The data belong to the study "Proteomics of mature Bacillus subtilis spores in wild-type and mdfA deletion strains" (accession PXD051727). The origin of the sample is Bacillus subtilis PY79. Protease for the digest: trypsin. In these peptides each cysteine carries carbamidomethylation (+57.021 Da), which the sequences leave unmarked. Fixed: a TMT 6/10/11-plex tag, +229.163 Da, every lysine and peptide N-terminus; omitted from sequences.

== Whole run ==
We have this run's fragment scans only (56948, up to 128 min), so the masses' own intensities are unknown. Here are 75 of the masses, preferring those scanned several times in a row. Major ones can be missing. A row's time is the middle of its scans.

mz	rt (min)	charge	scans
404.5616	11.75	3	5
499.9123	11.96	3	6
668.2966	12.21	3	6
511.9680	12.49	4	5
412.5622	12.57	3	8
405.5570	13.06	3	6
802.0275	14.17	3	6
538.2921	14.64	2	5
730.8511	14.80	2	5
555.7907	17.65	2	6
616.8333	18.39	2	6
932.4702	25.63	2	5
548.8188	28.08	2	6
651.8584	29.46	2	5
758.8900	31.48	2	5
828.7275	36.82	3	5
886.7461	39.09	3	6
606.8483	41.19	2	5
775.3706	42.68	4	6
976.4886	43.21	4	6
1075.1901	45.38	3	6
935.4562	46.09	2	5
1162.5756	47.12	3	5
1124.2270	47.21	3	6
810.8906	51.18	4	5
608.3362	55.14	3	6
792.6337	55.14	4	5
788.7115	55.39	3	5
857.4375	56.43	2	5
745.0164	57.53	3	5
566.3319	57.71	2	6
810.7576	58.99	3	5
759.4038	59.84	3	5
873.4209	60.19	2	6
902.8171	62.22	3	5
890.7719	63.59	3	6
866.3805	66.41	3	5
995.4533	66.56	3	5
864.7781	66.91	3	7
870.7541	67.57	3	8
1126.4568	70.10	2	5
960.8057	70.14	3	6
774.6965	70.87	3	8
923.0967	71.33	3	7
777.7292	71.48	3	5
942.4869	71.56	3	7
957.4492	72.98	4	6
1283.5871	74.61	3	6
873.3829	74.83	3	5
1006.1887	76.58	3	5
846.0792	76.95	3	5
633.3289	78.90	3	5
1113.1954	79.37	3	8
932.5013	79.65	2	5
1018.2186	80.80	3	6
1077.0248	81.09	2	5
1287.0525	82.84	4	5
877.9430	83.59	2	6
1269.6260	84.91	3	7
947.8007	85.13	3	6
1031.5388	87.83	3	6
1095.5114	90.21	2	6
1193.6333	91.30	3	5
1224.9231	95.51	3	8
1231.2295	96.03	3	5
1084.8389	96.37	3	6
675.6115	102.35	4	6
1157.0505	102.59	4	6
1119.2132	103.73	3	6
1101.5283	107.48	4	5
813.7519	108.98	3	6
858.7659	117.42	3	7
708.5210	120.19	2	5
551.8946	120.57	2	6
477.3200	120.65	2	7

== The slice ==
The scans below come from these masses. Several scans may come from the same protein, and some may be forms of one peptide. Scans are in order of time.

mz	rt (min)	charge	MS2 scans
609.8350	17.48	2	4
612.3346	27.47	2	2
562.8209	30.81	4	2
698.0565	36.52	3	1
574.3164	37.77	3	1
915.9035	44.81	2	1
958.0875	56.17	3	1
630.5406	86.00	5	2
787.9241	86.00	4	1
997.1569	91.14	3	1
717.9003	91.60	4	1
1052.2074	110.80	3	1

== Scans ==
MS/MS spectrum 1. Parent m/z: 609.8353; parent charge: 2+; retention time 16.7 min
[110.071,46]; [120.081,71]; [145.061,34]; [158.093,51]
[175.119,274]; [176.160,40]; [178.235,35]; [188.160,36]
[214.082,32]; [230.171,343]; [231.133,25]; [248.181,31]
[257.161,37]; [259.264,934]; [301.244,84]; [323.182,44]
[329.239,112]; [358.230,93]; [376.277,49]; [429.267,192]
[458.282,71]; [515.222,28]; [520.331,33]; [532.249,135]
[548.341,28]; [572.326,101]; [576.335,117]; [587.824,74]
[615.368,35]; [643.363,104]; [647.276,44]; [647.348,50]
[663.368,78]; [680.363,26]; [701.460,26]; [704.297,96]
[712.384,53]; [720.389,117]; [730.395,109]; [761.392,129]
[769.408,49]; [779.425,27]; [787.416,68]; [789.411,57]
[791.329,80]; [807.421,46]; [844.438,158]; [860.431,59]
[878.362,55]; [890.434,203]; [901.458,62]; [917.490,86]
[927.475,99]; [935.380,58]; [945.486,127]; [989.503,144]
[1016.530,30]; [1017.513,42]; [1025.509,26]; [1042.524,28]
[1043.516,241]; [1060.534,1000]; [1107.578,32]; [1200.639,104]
Best hit: VENASGGTVR
Estimated confidence: firm, 99%
Source protein: Nucleotide-binding protein BSU11020 (yitK, O06746)
Ion assignments: y1-NH3 at 158.093, y1 at 175.119, tag ion at 230.171, y2-NH3 at 257.161, a1 at 301.244, b1 at 329.239, b2 at 458.282, b3 at 572.326, a4 at 615.368, b4 at 643.363, y7 at 647.348, b5-H2O at 712.384, b5 at 730.395, y8 at 761.392, b6-H2O at 769.408, b6 at 787.416, b7 at 844.438, y9 at 890.434, a8 at 917.490, b8-H2O at 927.475, b8 at 945.486
Probable second peptide in the scan: QAFSGSSGSSGDNQDR, charge 3, m/z 610.28; its peaks: b2 at 429.267, y4 at 532.249, b3 at 576.335, y5 at 647.276, b4 at 663.368, y6 at 704.297, b5 at 720.389, y7 at 791.329, b6 at 807.421, y8 at 878.362, y9 at 935.380

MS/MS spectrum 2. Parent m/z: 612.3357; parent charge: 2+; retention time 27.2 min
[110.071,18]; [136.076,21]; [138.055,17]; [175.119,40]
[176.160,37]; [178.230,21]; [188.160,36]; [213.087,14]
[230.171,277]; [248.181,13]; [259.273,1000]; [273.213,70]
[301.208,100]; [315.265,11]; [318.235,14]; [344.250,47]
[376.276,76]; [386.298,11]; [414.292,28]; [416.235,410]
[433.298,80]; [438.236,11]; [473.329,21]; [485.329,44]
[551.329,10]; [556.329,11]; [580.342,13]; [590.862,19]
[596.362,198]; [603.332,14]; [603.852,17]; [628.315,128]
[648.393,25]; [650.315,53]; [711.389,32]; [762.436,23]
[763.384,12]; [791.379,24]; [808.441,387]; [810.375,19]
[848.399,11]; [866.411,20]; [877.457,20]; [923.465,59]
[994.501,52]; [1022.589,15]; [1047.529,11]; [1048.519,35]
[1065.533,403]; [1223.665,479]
Best hit: ADPDYGK
Estimated confidence: good, 90%
Source protein: Catalase X (katX, P94377)
Ion assignments: Y immonium at 136.076, tag ion at 230.171, a1 at 273.213, b1 at 301.208, y1 at 376.276, b2 at 416.235, y2 at 433.298, y3 at 596.362, precursor-H2O²⁺ at 603.332, b4 at 628.315, y4 at 711.389, a5 at 763.384, b5 at 791.379, y5 at 808.441, b6 at 848.399, y6 at 923.465, precursor at 1223.665

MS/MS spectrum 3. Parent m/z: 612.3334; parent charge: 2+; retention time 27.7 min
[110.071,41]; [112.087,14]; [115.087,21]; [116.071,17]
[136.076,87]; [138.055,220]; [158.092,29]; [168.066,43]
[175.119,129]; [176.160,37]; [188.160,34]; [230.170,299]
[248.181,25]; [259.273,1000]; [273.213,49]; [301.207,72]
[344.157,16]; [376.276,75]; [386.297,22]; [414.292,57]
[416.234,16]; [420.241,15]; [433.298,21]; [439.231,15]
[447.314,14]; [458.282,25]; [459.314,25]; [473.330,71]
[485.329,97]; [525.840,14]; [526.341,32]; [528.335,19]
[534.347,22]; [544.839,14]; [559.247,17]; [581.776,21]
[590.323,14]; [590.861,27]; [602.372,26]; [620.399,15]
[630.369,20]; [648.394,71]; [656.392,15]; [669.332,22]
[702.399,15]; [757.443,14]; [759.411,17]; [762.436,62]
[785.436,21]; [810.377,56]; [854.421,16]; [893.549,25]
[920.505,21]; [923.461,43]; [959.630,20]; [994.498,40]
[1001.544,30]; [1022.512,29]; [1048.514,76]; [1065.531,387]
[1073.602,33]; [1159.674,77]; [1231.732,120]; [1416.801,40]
Best hit: AIAYNTGER
Estimated confidence: firm, 99%
Source protein: Maltose-6'-phosphate glucosidase (glvA, P54716)
Ion assignments: R-NH3 immonium at 112.087, Y immonium at 136.076, y1-NH3 at 158.092, y1 at 175.119, tag ion at 230.170, a1 at 273.213, b1 at 301.207, y3-NH3 at 344.157, a2 at 386.297, b2 at 414.292, b3 at 485.329, y5-NH3 at 559.247, a4 at 620.399, b4 at 648.394, b5 at 762.436, y7 at 810.377, b7 at 920.505, y8 at 923.461

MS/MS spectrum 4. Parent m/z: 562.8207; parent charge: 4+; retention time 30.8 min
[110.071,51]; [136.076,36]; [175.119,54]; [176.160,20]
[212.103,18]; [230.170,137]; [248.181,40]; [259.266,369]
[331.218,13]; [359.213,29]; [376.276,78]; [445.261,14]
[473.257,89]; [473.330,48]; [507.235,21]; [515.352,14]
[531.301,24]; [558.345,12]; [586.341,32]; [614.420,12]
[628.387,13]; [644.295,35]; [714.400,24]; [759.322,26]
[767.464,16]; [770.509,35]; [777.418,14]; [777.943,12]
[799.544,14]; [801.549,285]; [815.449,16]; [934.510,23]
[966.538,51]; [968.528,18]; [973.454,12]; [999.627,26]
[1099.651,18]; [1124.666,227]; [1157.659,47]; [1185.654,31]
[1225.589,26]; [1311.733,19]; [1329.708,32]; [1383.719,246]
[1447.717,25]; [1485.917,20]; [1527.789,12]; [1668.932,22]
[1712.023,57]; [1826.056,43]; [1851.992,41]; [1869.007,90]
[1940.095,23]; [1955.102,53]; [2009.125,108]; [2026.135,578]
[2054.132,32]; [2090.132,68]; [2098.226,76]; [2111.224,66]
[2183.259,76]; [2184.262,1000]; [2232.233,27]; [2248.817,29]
Best hit: ENPEKEM(ox)DVAVKR
Estimated confidence: good, 90%
Source protein: Regulator of sigma-W protease RasP (rasP, O31754)
Ion assignments: y1 at 175.119, tag ion at 230.170, a1 at 331.218, b1 at 359.213, a2 at 445.261, b2 at 473.257, y2-NH3 at 515.352, y3-NH3 at 614.420, y5 at 801.549, a6 at 1157.659, b6 at 1185.654, b8-CH4SO at 1383.719, b8 at 1447.717, y9-CH4SO at 1485.917, y11-CH4SO at 1712.023, y12-CH4SO at 1826.056

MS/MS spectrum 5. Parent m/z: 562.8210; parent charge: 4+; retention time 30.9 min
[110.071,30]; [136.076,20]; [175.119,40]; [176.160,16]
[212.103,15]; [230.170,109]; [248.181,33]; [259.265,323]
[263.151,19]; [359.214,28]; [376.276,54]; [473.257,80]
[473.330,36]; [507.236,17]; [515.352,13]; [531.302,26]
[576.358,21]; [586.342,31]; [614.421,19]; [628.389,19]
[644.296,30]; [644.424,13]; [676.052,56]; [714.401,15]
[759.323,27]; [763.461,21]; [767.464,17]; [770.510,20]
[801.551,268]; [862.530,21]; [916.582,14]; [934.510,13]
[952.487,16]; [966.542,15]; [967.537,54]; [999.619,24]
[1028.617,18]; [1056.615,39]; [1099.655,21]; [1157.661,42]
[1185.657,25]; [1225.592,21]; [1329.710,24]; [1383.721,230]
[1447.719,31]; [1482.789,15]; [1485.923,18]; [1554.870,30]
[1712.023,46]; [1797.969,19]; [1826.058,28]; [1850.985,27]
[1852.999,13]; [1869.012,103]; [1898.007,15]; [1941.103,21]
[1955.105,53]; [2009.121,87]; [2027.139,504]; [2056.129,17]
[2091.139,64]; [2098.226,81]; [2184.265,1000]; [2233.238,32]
Same precursor as scan 4 and at about the same time. Shared peaks include that scan's b1, b2, b6, b8, y1 and y5.
Best hit: ENPEKEM(ox)DVAVKR
Estimated confidence: good, 90%
Source protein: Regulator of sigma-W protease RasP (rasP, O31754)
Ion assignments: y1 at 175.119, tag ion at 230.170, b1 at 359.214, b2 at 473.257, y2-NH3 at 515.352, y3-NH3 at 614.421, y5 at 801.551, y6 at 916.582, y7-CH4SO at 999.619, a5 at 1028.617, b5 at 1056.615, a6 at 1157.661, b6 at 1185.657, b8-CH4SO at 1383.721, b8 at 1447.719, b9-CH4SO at 1482.789, y9-CH4SO at 1485.923, y11-CH4SO at 1712.023, y12-CH4SO at 1826.058, b12-H2O at 2056.129

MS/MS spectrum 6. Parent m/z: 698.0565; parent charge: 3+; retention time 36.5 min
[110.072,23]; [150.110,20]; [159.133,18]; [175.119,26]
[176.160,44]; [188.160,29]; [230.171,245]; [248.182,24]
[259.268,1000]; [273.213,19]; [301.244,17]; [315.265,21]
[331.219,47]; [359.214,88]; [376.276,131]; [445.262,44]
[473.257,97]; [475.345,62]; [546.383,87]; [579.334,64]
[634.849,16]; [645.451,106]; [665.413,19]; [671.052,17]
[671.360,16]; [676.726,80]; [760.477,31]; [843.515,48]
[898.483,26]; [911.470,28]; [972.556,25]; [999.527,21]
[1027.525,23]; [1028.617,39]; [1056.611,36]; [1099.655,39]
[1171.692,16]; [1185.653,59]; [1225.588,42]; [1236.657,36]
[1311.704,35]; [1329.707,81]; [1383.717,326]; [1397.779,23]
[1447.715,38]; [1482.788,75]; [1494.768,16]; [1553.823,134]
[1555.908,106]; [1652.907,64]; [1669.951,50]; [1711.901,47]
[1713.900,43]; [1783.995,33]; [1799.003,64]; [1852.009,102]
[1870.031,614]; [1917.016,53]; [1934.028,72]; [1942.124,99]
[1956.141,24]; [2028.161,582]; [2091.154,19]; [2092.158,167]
Compared with scan 4, this peptide measures about 156.11 Da lighter. Shared peaks include scan 4's b1, b2, b6 and b8. Moved by the same mass: scan 4's y5 to 645.451 (y4 here).
Best hit: ENPEKEM(ox)DVAVK
Estimated confidence: good, 90%
Source protein: Regulator of sigma-W protease RasP (rasP, O31754)
Ion assignments: tag ion at 230.171, a1 at 331.219, b1 at 359.214, y1 at 376.276, a2 at 445.262, b2 at 473.257, y2 at 475.345, y3 at 546.383, y4 at 645.451, precursor-CH4SO³⁺ at 676.726, y5 at 760.477, y6-CH4SO at 843.515, y7-CH4SO at 972.556, a5 at 1028.617, b5 at 1056.611, b6 at 1185.653, b8-CH4SO at 1383.717, b8 at 1447.715, b9-CH4SO at 1482.788, b10-CH4SO at 1553.823, y10-CH4SO at 1555.908, y11-CH4SO at 1669.951, precursor at 2092.158

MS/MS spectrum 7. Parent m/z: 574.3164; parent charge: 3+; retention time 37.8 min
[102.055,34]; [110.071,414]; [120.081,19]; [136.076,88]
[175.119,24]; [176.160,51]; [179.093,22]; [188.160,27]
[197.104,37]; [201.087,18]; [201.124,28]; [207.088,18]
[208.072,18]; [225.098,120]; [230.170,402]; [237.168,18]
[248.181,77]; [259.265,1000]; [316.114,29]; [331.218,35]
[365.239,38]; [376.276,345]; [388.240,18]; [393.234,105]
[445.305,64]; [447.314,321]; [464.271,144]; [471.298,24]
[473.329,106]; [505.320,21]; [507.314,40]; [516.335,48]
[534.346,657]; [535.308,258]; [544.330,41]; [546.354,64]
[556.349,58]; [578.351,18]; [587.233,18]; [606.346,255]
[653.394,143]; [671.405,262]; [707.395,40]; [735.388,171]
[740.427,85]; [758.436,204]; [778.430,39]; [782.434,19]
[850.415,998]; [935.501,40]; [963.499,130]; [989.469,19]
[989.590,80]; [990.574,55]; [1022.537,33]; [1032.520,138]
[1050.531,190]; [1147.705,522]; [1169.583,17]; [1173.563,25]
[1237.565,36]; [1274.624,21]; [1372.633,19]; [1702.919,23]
Best hit: YAAAEDISHSAK
Estimated confidence: firm, 99%
Source protein: General stress protein 14 (ywrO, P80871)
Ion assignments: E immonium at 102.055, H immonium at 110.071, Y immonium at 136.076, internal-SH-CO at 197.104, internal-AE at 201.087, internal-IS at 201.124, internal-SH-H2O at 207.088, internal-SH at 225.098, tag ion at 230.170, internal-AED at 316.114, a1 at 365.239, y1 at 376.276, b1 at 393.234, y2 at 447.314, b2 at 464.271, a3 at 507.314, y3-H2O at 516.335, y3 at 534.346, b3 at 535.308, a4 at 578.351, b4 at 606.346, y4-H2O at 653.394, y4 at 671.405, a5 at 707.395, b5 at 735.388, y5-H2O at 740.427, y5 at 758.436, b6 at 850.415, a7 at 935.501, b7 at 963.499, a8 at 1022.537, b8-H2O at 1032.520, b8 at 1050.531, b9-H2O at 1169.583, b10 at 1274.624

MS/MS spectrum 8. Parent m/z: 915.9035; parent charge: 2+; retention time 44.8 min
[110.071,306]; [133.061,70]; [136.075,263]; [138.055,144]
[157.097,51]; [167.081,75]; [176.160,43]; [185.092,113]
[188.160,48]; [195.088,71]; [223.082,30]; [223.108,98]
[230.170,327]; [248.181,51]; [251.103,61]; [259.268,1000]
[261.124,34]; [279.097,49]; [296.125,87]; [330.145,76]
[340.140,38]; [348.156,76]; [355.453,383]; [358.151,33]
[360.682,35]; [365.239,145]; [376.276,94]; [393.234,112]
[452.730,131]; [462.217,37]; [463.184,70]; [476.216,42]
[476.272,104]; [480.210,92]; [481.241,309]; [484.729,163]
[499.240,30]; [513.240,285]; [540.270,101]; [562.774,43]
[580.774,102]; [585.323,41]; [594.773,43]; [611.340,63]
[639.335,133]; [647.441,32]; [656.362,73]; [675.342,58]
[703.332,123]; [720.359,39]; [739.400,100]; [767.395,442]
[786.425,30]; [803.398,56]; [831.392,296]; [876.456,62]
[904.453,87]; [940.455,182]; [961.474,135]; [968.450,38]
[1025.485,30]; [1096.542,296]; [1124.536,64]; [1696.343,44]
Best hit: YM(ox)YQHGYYPSYN
Estimated confidence: firm, 99%
Source protein: Spore coat protein F (cotF, P23261)
Ion assignments: H immonium at 110.071, y1 at 133.061, Y immonium at 136.075, tag ion at 230.170, y2-NH3 at 279.097, y2 at 296.125, internal-YPS-H2O at 330.145, internal-YPS at 348.156, internal-HGY at 358.151, a1 at 365.239, b1 at 393.234, y4-NH3 at 463.184, b2-CH4SO at 476.272, y4 at 480.210, b6²⁺ at 513.240, b2 at 540.270, b7²⁺ at 594.773, b3-CH4SO at 639.335, a3 at 675.342, b3 at 703.332, b4-CH4SO at 767.395, a4 at 803.398, b4 at 831.392, b5-CH4SO at 904.453, a5 at 940.455, b6-CH4SO at 961.474, b5 at 968.450, b7-CH4SO at 1124.536

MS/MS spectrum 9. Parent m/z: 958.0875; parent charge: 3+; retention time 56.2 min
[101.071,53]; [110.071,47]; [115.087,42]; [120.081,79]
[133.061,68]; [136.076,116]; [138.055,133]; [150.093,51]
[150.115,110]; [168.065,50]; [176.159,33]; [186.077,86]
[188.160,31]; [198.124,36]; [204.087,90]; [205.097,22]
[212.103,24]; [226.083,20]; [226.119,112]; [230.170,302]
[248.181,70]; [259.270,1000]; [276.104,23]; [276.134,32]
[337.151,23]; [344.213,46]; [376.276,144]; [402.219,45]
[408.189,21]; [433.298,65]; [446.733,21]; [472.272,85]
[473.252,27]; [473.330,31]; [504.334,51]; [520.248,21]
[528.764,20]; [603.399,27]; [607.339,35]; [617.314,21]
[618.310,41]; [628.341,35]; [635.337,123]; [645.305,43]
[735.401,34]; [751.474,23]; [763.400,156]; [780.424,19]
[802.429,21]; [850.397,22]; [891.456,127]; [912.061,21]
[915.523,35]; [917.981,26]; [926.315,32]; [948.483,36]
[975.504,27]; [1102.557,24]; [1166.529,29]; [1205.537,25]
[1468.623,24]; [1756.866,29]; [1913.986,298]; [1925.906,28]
Best hit: none found

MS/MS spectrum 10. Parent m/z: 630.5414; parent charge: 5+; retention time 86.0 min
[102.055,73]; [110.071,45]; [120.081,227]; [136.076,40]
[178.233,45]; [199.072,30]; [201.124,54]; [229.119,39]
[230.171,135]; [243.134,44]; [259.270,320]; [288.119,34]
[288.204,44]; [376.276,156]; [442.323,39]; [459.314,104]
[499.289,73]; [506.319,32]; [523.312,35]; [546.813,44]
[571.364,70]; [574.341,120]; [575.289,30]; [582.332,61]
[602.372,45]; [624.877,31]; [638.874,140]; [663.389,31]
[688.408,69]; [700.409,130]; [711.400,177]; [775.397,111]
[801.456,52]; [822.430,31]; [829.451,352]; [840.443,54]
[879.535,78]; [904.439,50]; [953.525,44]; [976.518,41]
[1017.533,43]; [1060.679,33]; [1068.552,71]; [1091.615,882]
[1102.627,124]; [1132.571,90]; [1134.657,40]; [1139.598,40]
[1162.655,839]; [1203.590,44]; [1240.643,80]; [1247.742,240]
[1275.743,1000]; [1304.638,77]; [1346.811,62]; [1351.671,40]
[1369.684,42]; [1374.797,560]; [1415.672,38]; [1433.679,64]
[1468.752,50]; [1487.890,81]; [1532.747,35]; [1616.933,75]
Best hit: EKYPDALVIEVETADLEHDM(ox)K
Estimated confidence: firm, 99%
Source protein: Regulator of sigma-W protease RasP (rasP, O31754)
Ion assignments: E immonium at 102.055, H immonium at 110.071, Y immonium at 136.076, internal-EV-CO at 201.124, internal-EV at 229.119, tag ion at 230.171, internal-IE at 243.134, internal-TAD at 288.119, y1 at 376.276, y2-CH4SO at 459.314, y2 at 523.312, y3-CH4SO at 574.341, y4-CH4SO at 711.400, y4 at 775.397, y5-CH4SO at 840.443, b3 at 879.535, y5 at 904.439, y6-CH4SO at 953.525, y6 at 1017.533, y7-CH4SO at 1068.552, b5 at 1091.615, a6 at 1134.657, y8-CH4SO at 1139.598, b6 at 1162.655, y8 at 1203.590, y9-CH4SO at 1240.643, a7 at 1247.742, b7 at 1275.743, y9 at 1304.638, a8 at 1346.811, y10-CH4SO at 1369.684, b8 at 1374.797, y10-H2O at 1415.672, y10 at 1433.679, y11-CH4SO at 1468.752, b9 at 1487.890, y11 at 1532.747, b10 at 1616.933

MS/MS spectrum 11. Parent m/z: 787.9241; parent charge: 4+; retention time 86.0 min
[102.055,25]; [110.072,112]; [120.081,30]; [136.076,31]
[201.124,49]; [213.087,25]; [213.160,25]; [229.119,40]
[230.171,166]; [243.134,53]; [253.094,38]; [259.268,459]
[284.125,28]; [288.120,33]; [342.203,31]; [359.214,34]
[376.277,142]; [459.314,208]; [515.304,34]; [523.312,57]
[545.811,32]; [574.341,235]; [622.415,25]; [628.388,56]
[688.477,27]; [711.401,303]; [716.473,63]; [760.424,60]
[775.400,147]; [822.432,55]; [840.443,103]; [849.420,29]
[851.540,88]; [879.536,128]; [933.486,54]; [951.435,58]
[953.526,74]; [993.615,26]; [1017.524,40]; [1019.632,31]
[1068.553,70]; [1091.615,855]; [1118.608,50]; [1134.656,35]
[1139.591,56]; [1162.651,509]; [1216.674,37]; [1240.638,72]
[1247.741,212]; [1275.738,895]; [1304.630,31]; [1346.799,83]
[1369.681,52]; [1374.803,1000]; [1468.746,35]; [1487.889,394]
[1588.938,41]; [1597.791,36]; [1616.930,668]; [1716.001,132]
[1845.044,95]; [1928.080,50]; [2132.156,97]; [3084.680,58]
Same neutral mass as scan 10, in a different charge state and at about the same time. Shared peaks include scan 10's b8, b9, b10, y1, y2, y4, y6 and y9.
Best hit: EKYPDALVIEVETADLEHDM(ox)K
Estimated confidence: firm, 99%
Source protein: Regulator of sigma-W protease RasP (rasP, O31754)
Ion assignments: E immonium at 102.055, H immonium at 110.072, Y immonium at 136.076, internal-EV-CO at 201.124, internal-PD at 213.087, internal-LV at 213.160, internal-EV at 229.119, tag ion at 230.171, internal-IE at 243.134, internal-HD at 253.094, internal-PDA at 284.125, internal-TAD at 288.120, internal-VIE at 342.203, b1 at 359.214, y1 at 376.277, y2-CH4SO at 459.314, y2 at 523.312, y3-CH4SO at 574.341, a2 at 688.477, y4-CH4SO at 711.401, b2 at 716.473, y4 at 775.400, y5-CH4SO at 840.443, a3 at 851.540, b3 at 879.536, y6-CH4SO at 953.526, y6 at 1017.524, y7-CH4SO at 1068.553, b5 at 1091.615, a6 at 1134.656, y8-CH4SO at 1139.591, b6 at 1162.651, y9-CH4SO at 1240.638, a7 at 1247.741, b7 at 1275.738, y9 at 1304.630, y10-CH4SO at 1369.681, b8 at 1374.803, y11-CH4SO at 1468.746, b9 at 1487.889, a10 at 1588.938, y12-CH4SO at 1597.791, b10 at 1616.930, b11 at 1716.001, b12 at 1845.044, b13-H2O at 1928.080, b15 at 2132.156

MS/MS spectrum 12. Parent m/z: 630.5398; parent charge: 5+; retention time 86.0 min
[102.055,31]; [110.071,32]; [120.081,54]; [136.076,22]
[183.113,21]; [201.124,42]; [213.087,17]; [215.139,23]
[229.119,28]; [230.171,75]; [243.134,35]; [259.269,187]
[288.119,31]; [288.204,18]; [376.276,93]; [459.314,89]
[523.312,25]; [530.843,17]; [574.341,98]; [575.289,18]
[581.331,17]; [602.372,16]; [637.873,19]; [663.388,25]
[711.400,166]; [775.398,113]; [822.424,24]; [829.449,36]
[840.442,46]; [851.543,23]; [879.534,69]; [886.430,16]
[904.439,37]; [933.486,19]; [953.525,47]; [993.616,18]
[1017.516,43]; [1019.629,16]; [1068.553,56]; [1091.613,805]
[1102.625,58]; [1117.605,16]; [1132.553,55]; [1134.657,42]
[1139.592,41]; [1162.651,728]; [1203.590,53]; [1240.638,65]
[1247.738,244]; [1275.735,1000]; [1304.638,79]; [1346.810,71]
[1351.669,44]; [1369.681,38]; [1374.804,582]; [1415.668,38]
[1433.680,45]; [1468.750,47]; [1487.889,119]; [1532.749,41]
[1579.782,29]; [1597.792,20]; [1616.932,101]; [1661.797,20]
The same neutral mass as scan 11, in a different charge state and at about the same time. Recurring here: scan 11's b8, b9, b10, y1, y2, y4, y6 and y9.
Best hit: EKYPDALVIEVETADLEHDM(ox)K
Estimated confidence: firm, 98%
Source protein: Regulator of sigma-W protease RasP (rasP, O31754)
Ion assignments: E immonium at 102.055, H immonium at 110.071, Y immonium at 136.076, internal-EV-CO at 201.124, internal-PD at 213.087, internal-IE-CO at 215.139, internal-EV at 229.119, tag ion at 230.171, internal-IE at 243.134, internal-TAD at 288.119, y1 at 376.276, y2-CH4SO at 459.314, y2 at 523.312, y3-CH4SO at 574.341, y4-CH4SO at 711.400, y4 at 775.398, y5-CH4SO at 840.442, a3 at 851.543, b3 at 879.534, y5-H2O at 886.430, y5 at 904.439, y6-CH4SO at 953.525, y6 at 1017.516, y7-CH4SO at 1068.553, b5 at 1091.613, y7 at 1132.553, a6 at 1134.657, y8-CH4SO at 1139.592, b6 at 1162.651, y8 at 1203.590, y9-CH4SO at 1240.638, a7 at 1247.738, b7 at 1275.735, y9 at 1304.638, a8 at 1346.810, y10-CH4SO at 1369.681, b8 at 1374.804, y10-H2O at 1415.668, y10 at 1433.680, y11-CH4SO at 1468.750, b9 at 1487.889, y11 at 1532.749, y12-CH4SO at 1597.792, b10 at 1616.932, y12 at 1661.797

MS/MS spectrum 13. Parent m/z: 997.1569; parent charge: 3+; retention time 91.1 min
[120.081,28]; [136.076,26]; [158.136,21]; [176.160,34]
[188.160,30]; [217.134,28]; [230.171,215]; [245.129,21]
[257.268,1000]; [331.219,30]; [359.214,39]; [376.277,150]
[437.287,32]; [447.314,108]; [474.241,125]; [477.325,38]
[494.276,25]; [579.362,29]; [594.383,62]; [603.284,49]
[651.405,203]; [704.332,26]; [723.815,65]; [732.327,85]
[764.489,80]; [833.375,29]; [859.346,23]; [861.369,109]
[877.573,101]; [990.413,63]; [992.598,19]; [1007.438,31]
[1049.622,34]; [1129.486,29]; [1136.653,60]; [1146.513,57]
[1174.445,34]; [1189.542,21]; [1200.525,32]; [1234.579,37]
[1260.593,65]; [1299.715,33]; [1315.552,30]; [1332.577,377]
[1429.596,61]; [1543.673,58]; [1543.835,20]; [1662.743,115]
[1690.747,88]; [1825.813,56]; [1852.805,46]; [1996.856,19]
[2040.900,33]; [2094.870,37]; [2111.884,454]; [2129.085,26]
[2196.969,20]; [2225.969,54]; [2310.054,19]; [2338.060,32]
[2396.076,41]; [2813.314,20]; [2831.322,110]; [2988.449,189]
Best hit: EDEEEERADNPFYSGDLLGFAK
Estimated confidence: firm, 99%
Source protein: Spore coat protein F (cotF, P23261)
Ion assignments: F immonium at 120.081, Y immonium at 136.076, internal-PF-CO at 217.134, tag ion at 230.171, internal-PF at 245.129, a1 at 331.219, b1 at 359.214, y1 at 376.277, y2 at 447.314, b2 at 474.241, y3 at 594.383, b3 at 603.284, y4 at 651.405, a4 at 704.332, b10²⁺ at 723.815, b4 at 732.327, y5 at 764.489, a5 at 833.375, b5 at 861.369, y6 at 877.573, b6 at 990.413, y7 at 992.598, y8 at 1049.622, b7-NH3 at 1129.486, y9 at 1136.653, b7 at 1146.513, b19-H2O²⁺ at 1189.542, b8-NH3 at 1200.525, y10 at 1299.715, b9-NH3 at 1315.552, b9 at 1332.577, b10-NH3 at 1429.596, b11 at 1543.673, y12 at 1543.835, a12 at 1662.743, b12 at 1690.747, b16-H2O at 2094.870, y17 at 2129.085, b17 at 2225.969, b19 at 2396.076

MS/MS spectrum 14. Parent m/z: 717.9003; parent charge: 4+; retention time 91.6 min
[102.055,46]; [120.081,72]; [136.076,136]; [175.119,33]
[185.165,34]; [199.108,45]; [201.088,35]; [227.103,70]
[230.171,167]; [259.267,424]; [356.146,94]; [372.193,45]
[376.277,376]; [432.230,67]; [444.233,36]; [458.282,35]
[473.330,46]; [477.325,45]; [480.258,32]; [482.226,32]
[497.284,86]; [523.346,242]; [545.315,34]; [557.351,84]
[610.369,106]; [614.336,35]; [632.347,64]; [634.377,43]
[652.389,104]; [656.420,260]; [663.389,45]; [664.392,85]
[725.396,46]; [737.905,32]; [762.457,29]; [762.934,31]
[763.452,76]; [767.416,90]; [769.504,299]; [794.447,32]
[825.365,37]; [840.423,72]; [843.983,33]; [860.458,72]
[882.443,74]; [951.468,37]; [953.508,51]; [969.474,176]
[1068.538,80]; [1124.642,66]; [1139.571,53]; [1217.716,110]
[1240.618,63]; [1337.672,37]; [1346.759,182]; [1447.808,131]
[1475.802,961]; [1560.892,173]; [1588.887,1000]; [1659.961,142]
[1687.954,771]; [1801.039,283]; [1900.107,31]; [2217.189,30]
Best hit: SDISLDKEELVLVSDDEFK
Estimated confidence: firm, 99%
Source protein: Nucleotide-binding protein BSU11020 (yitK, O06746)
Ion assignments: E immonium at 102.055, F immonium at 120.081, tag ion at 230.171, y1 at 376.277, b2 at 432.230, y2 at 523.346, b3 at 545.315, b4-H2O at 614.336, b4 at 632.347, y3-H2O at 634.377, y3 at 652.389, y4 at 767.416, b6 at 860.458, y5 at 882.443, y6-H2O at 951.468, y6 at 969.474, y7 at 1068.538, b7 at 1217.716, b8 at 1346.759, a9 at 1447.808, b9 at 1475.802, a10 at 1560.892, b10 at 1588.887, a11 at 1659.961, b11 at 1687.954, b12 at 1801.039, b13 at 1900.107, b16 at 2217.189

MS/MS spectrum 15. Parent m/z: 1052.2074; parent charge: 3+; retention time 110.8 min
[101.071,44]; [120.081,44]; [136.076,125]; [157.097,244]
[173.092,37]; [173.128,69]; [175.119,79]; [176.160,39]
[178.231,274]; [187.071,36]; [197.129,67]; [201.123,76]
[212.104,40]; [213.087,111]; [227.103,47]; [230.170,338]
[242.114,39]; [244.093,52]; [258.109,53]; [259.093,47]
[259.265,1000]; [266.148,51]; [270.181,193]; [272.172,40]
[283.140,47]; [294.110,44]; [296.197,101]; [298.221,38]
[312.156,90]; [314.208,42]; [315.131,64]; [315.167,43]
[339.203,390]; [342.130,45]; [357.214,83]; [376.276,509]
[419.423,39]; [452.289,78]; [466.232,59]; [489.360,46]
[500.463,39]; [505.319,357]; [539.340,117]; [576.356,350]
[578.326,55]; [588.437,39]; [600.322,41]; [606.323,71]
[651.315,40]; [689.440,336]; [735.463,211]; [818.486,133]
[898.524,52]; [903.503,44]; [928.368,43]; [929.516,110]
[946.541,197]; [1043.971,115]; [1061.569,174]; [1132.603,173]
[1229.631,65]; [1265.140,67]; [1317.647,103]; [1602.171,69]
Best hit: no peptide assigned

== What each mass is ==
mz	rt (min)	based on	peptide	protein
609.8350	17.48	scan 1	VENASGGTVR	yitK
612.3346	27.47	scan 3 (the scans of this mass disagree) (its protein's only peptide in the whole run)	AIAYNTGER	glvA (rests on one peptide)
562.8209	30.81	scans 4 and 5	ENPEKEM(ox)DVAVKR	rasP
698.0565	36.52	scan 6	ENPEKEM(ox)DVAVK	rasP
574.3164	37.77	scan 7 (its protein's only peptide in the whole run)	YAAAEDISHSAK	ywrO (rests on one peptide)
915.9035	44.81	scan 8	YM(ox)YQHGYYPSYN	cotF
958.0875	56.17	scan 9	unknown	-
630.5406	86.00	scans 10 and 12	EKYPDALVIEVETADLEHDM(ox)K	rasP
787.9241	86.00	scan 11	EKYPDALVIEVETADLEHDM(ox)K	rasP
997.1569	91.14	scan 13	EDEEEERADNPFYSGDLLGFAK	cotF
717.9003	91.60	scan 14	SDISLDKEELVLVSDDEFK	yitK
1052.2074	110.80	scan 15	unknown	-

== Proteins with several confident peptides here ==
- Scans 1 and 14: 2 peptides of Nucleotide-binding protein BSU11020 (yitK, O06746). These scans cover residues 40-58 and 85-94 of its 163 residues.
- Scans 4, 5, 6, 10, 11 and 12: 3 peptides of Regulator of sigma-W protease RasP (rasP, O31754). These scans cover residues 104-124 and 246-258 of its 422 residues.
- Scans 8 and 13: 2 peptides of Spore coat protein F (cotF, P23261). These scans cover residues 70-91 and 130-141 of its 160 residues.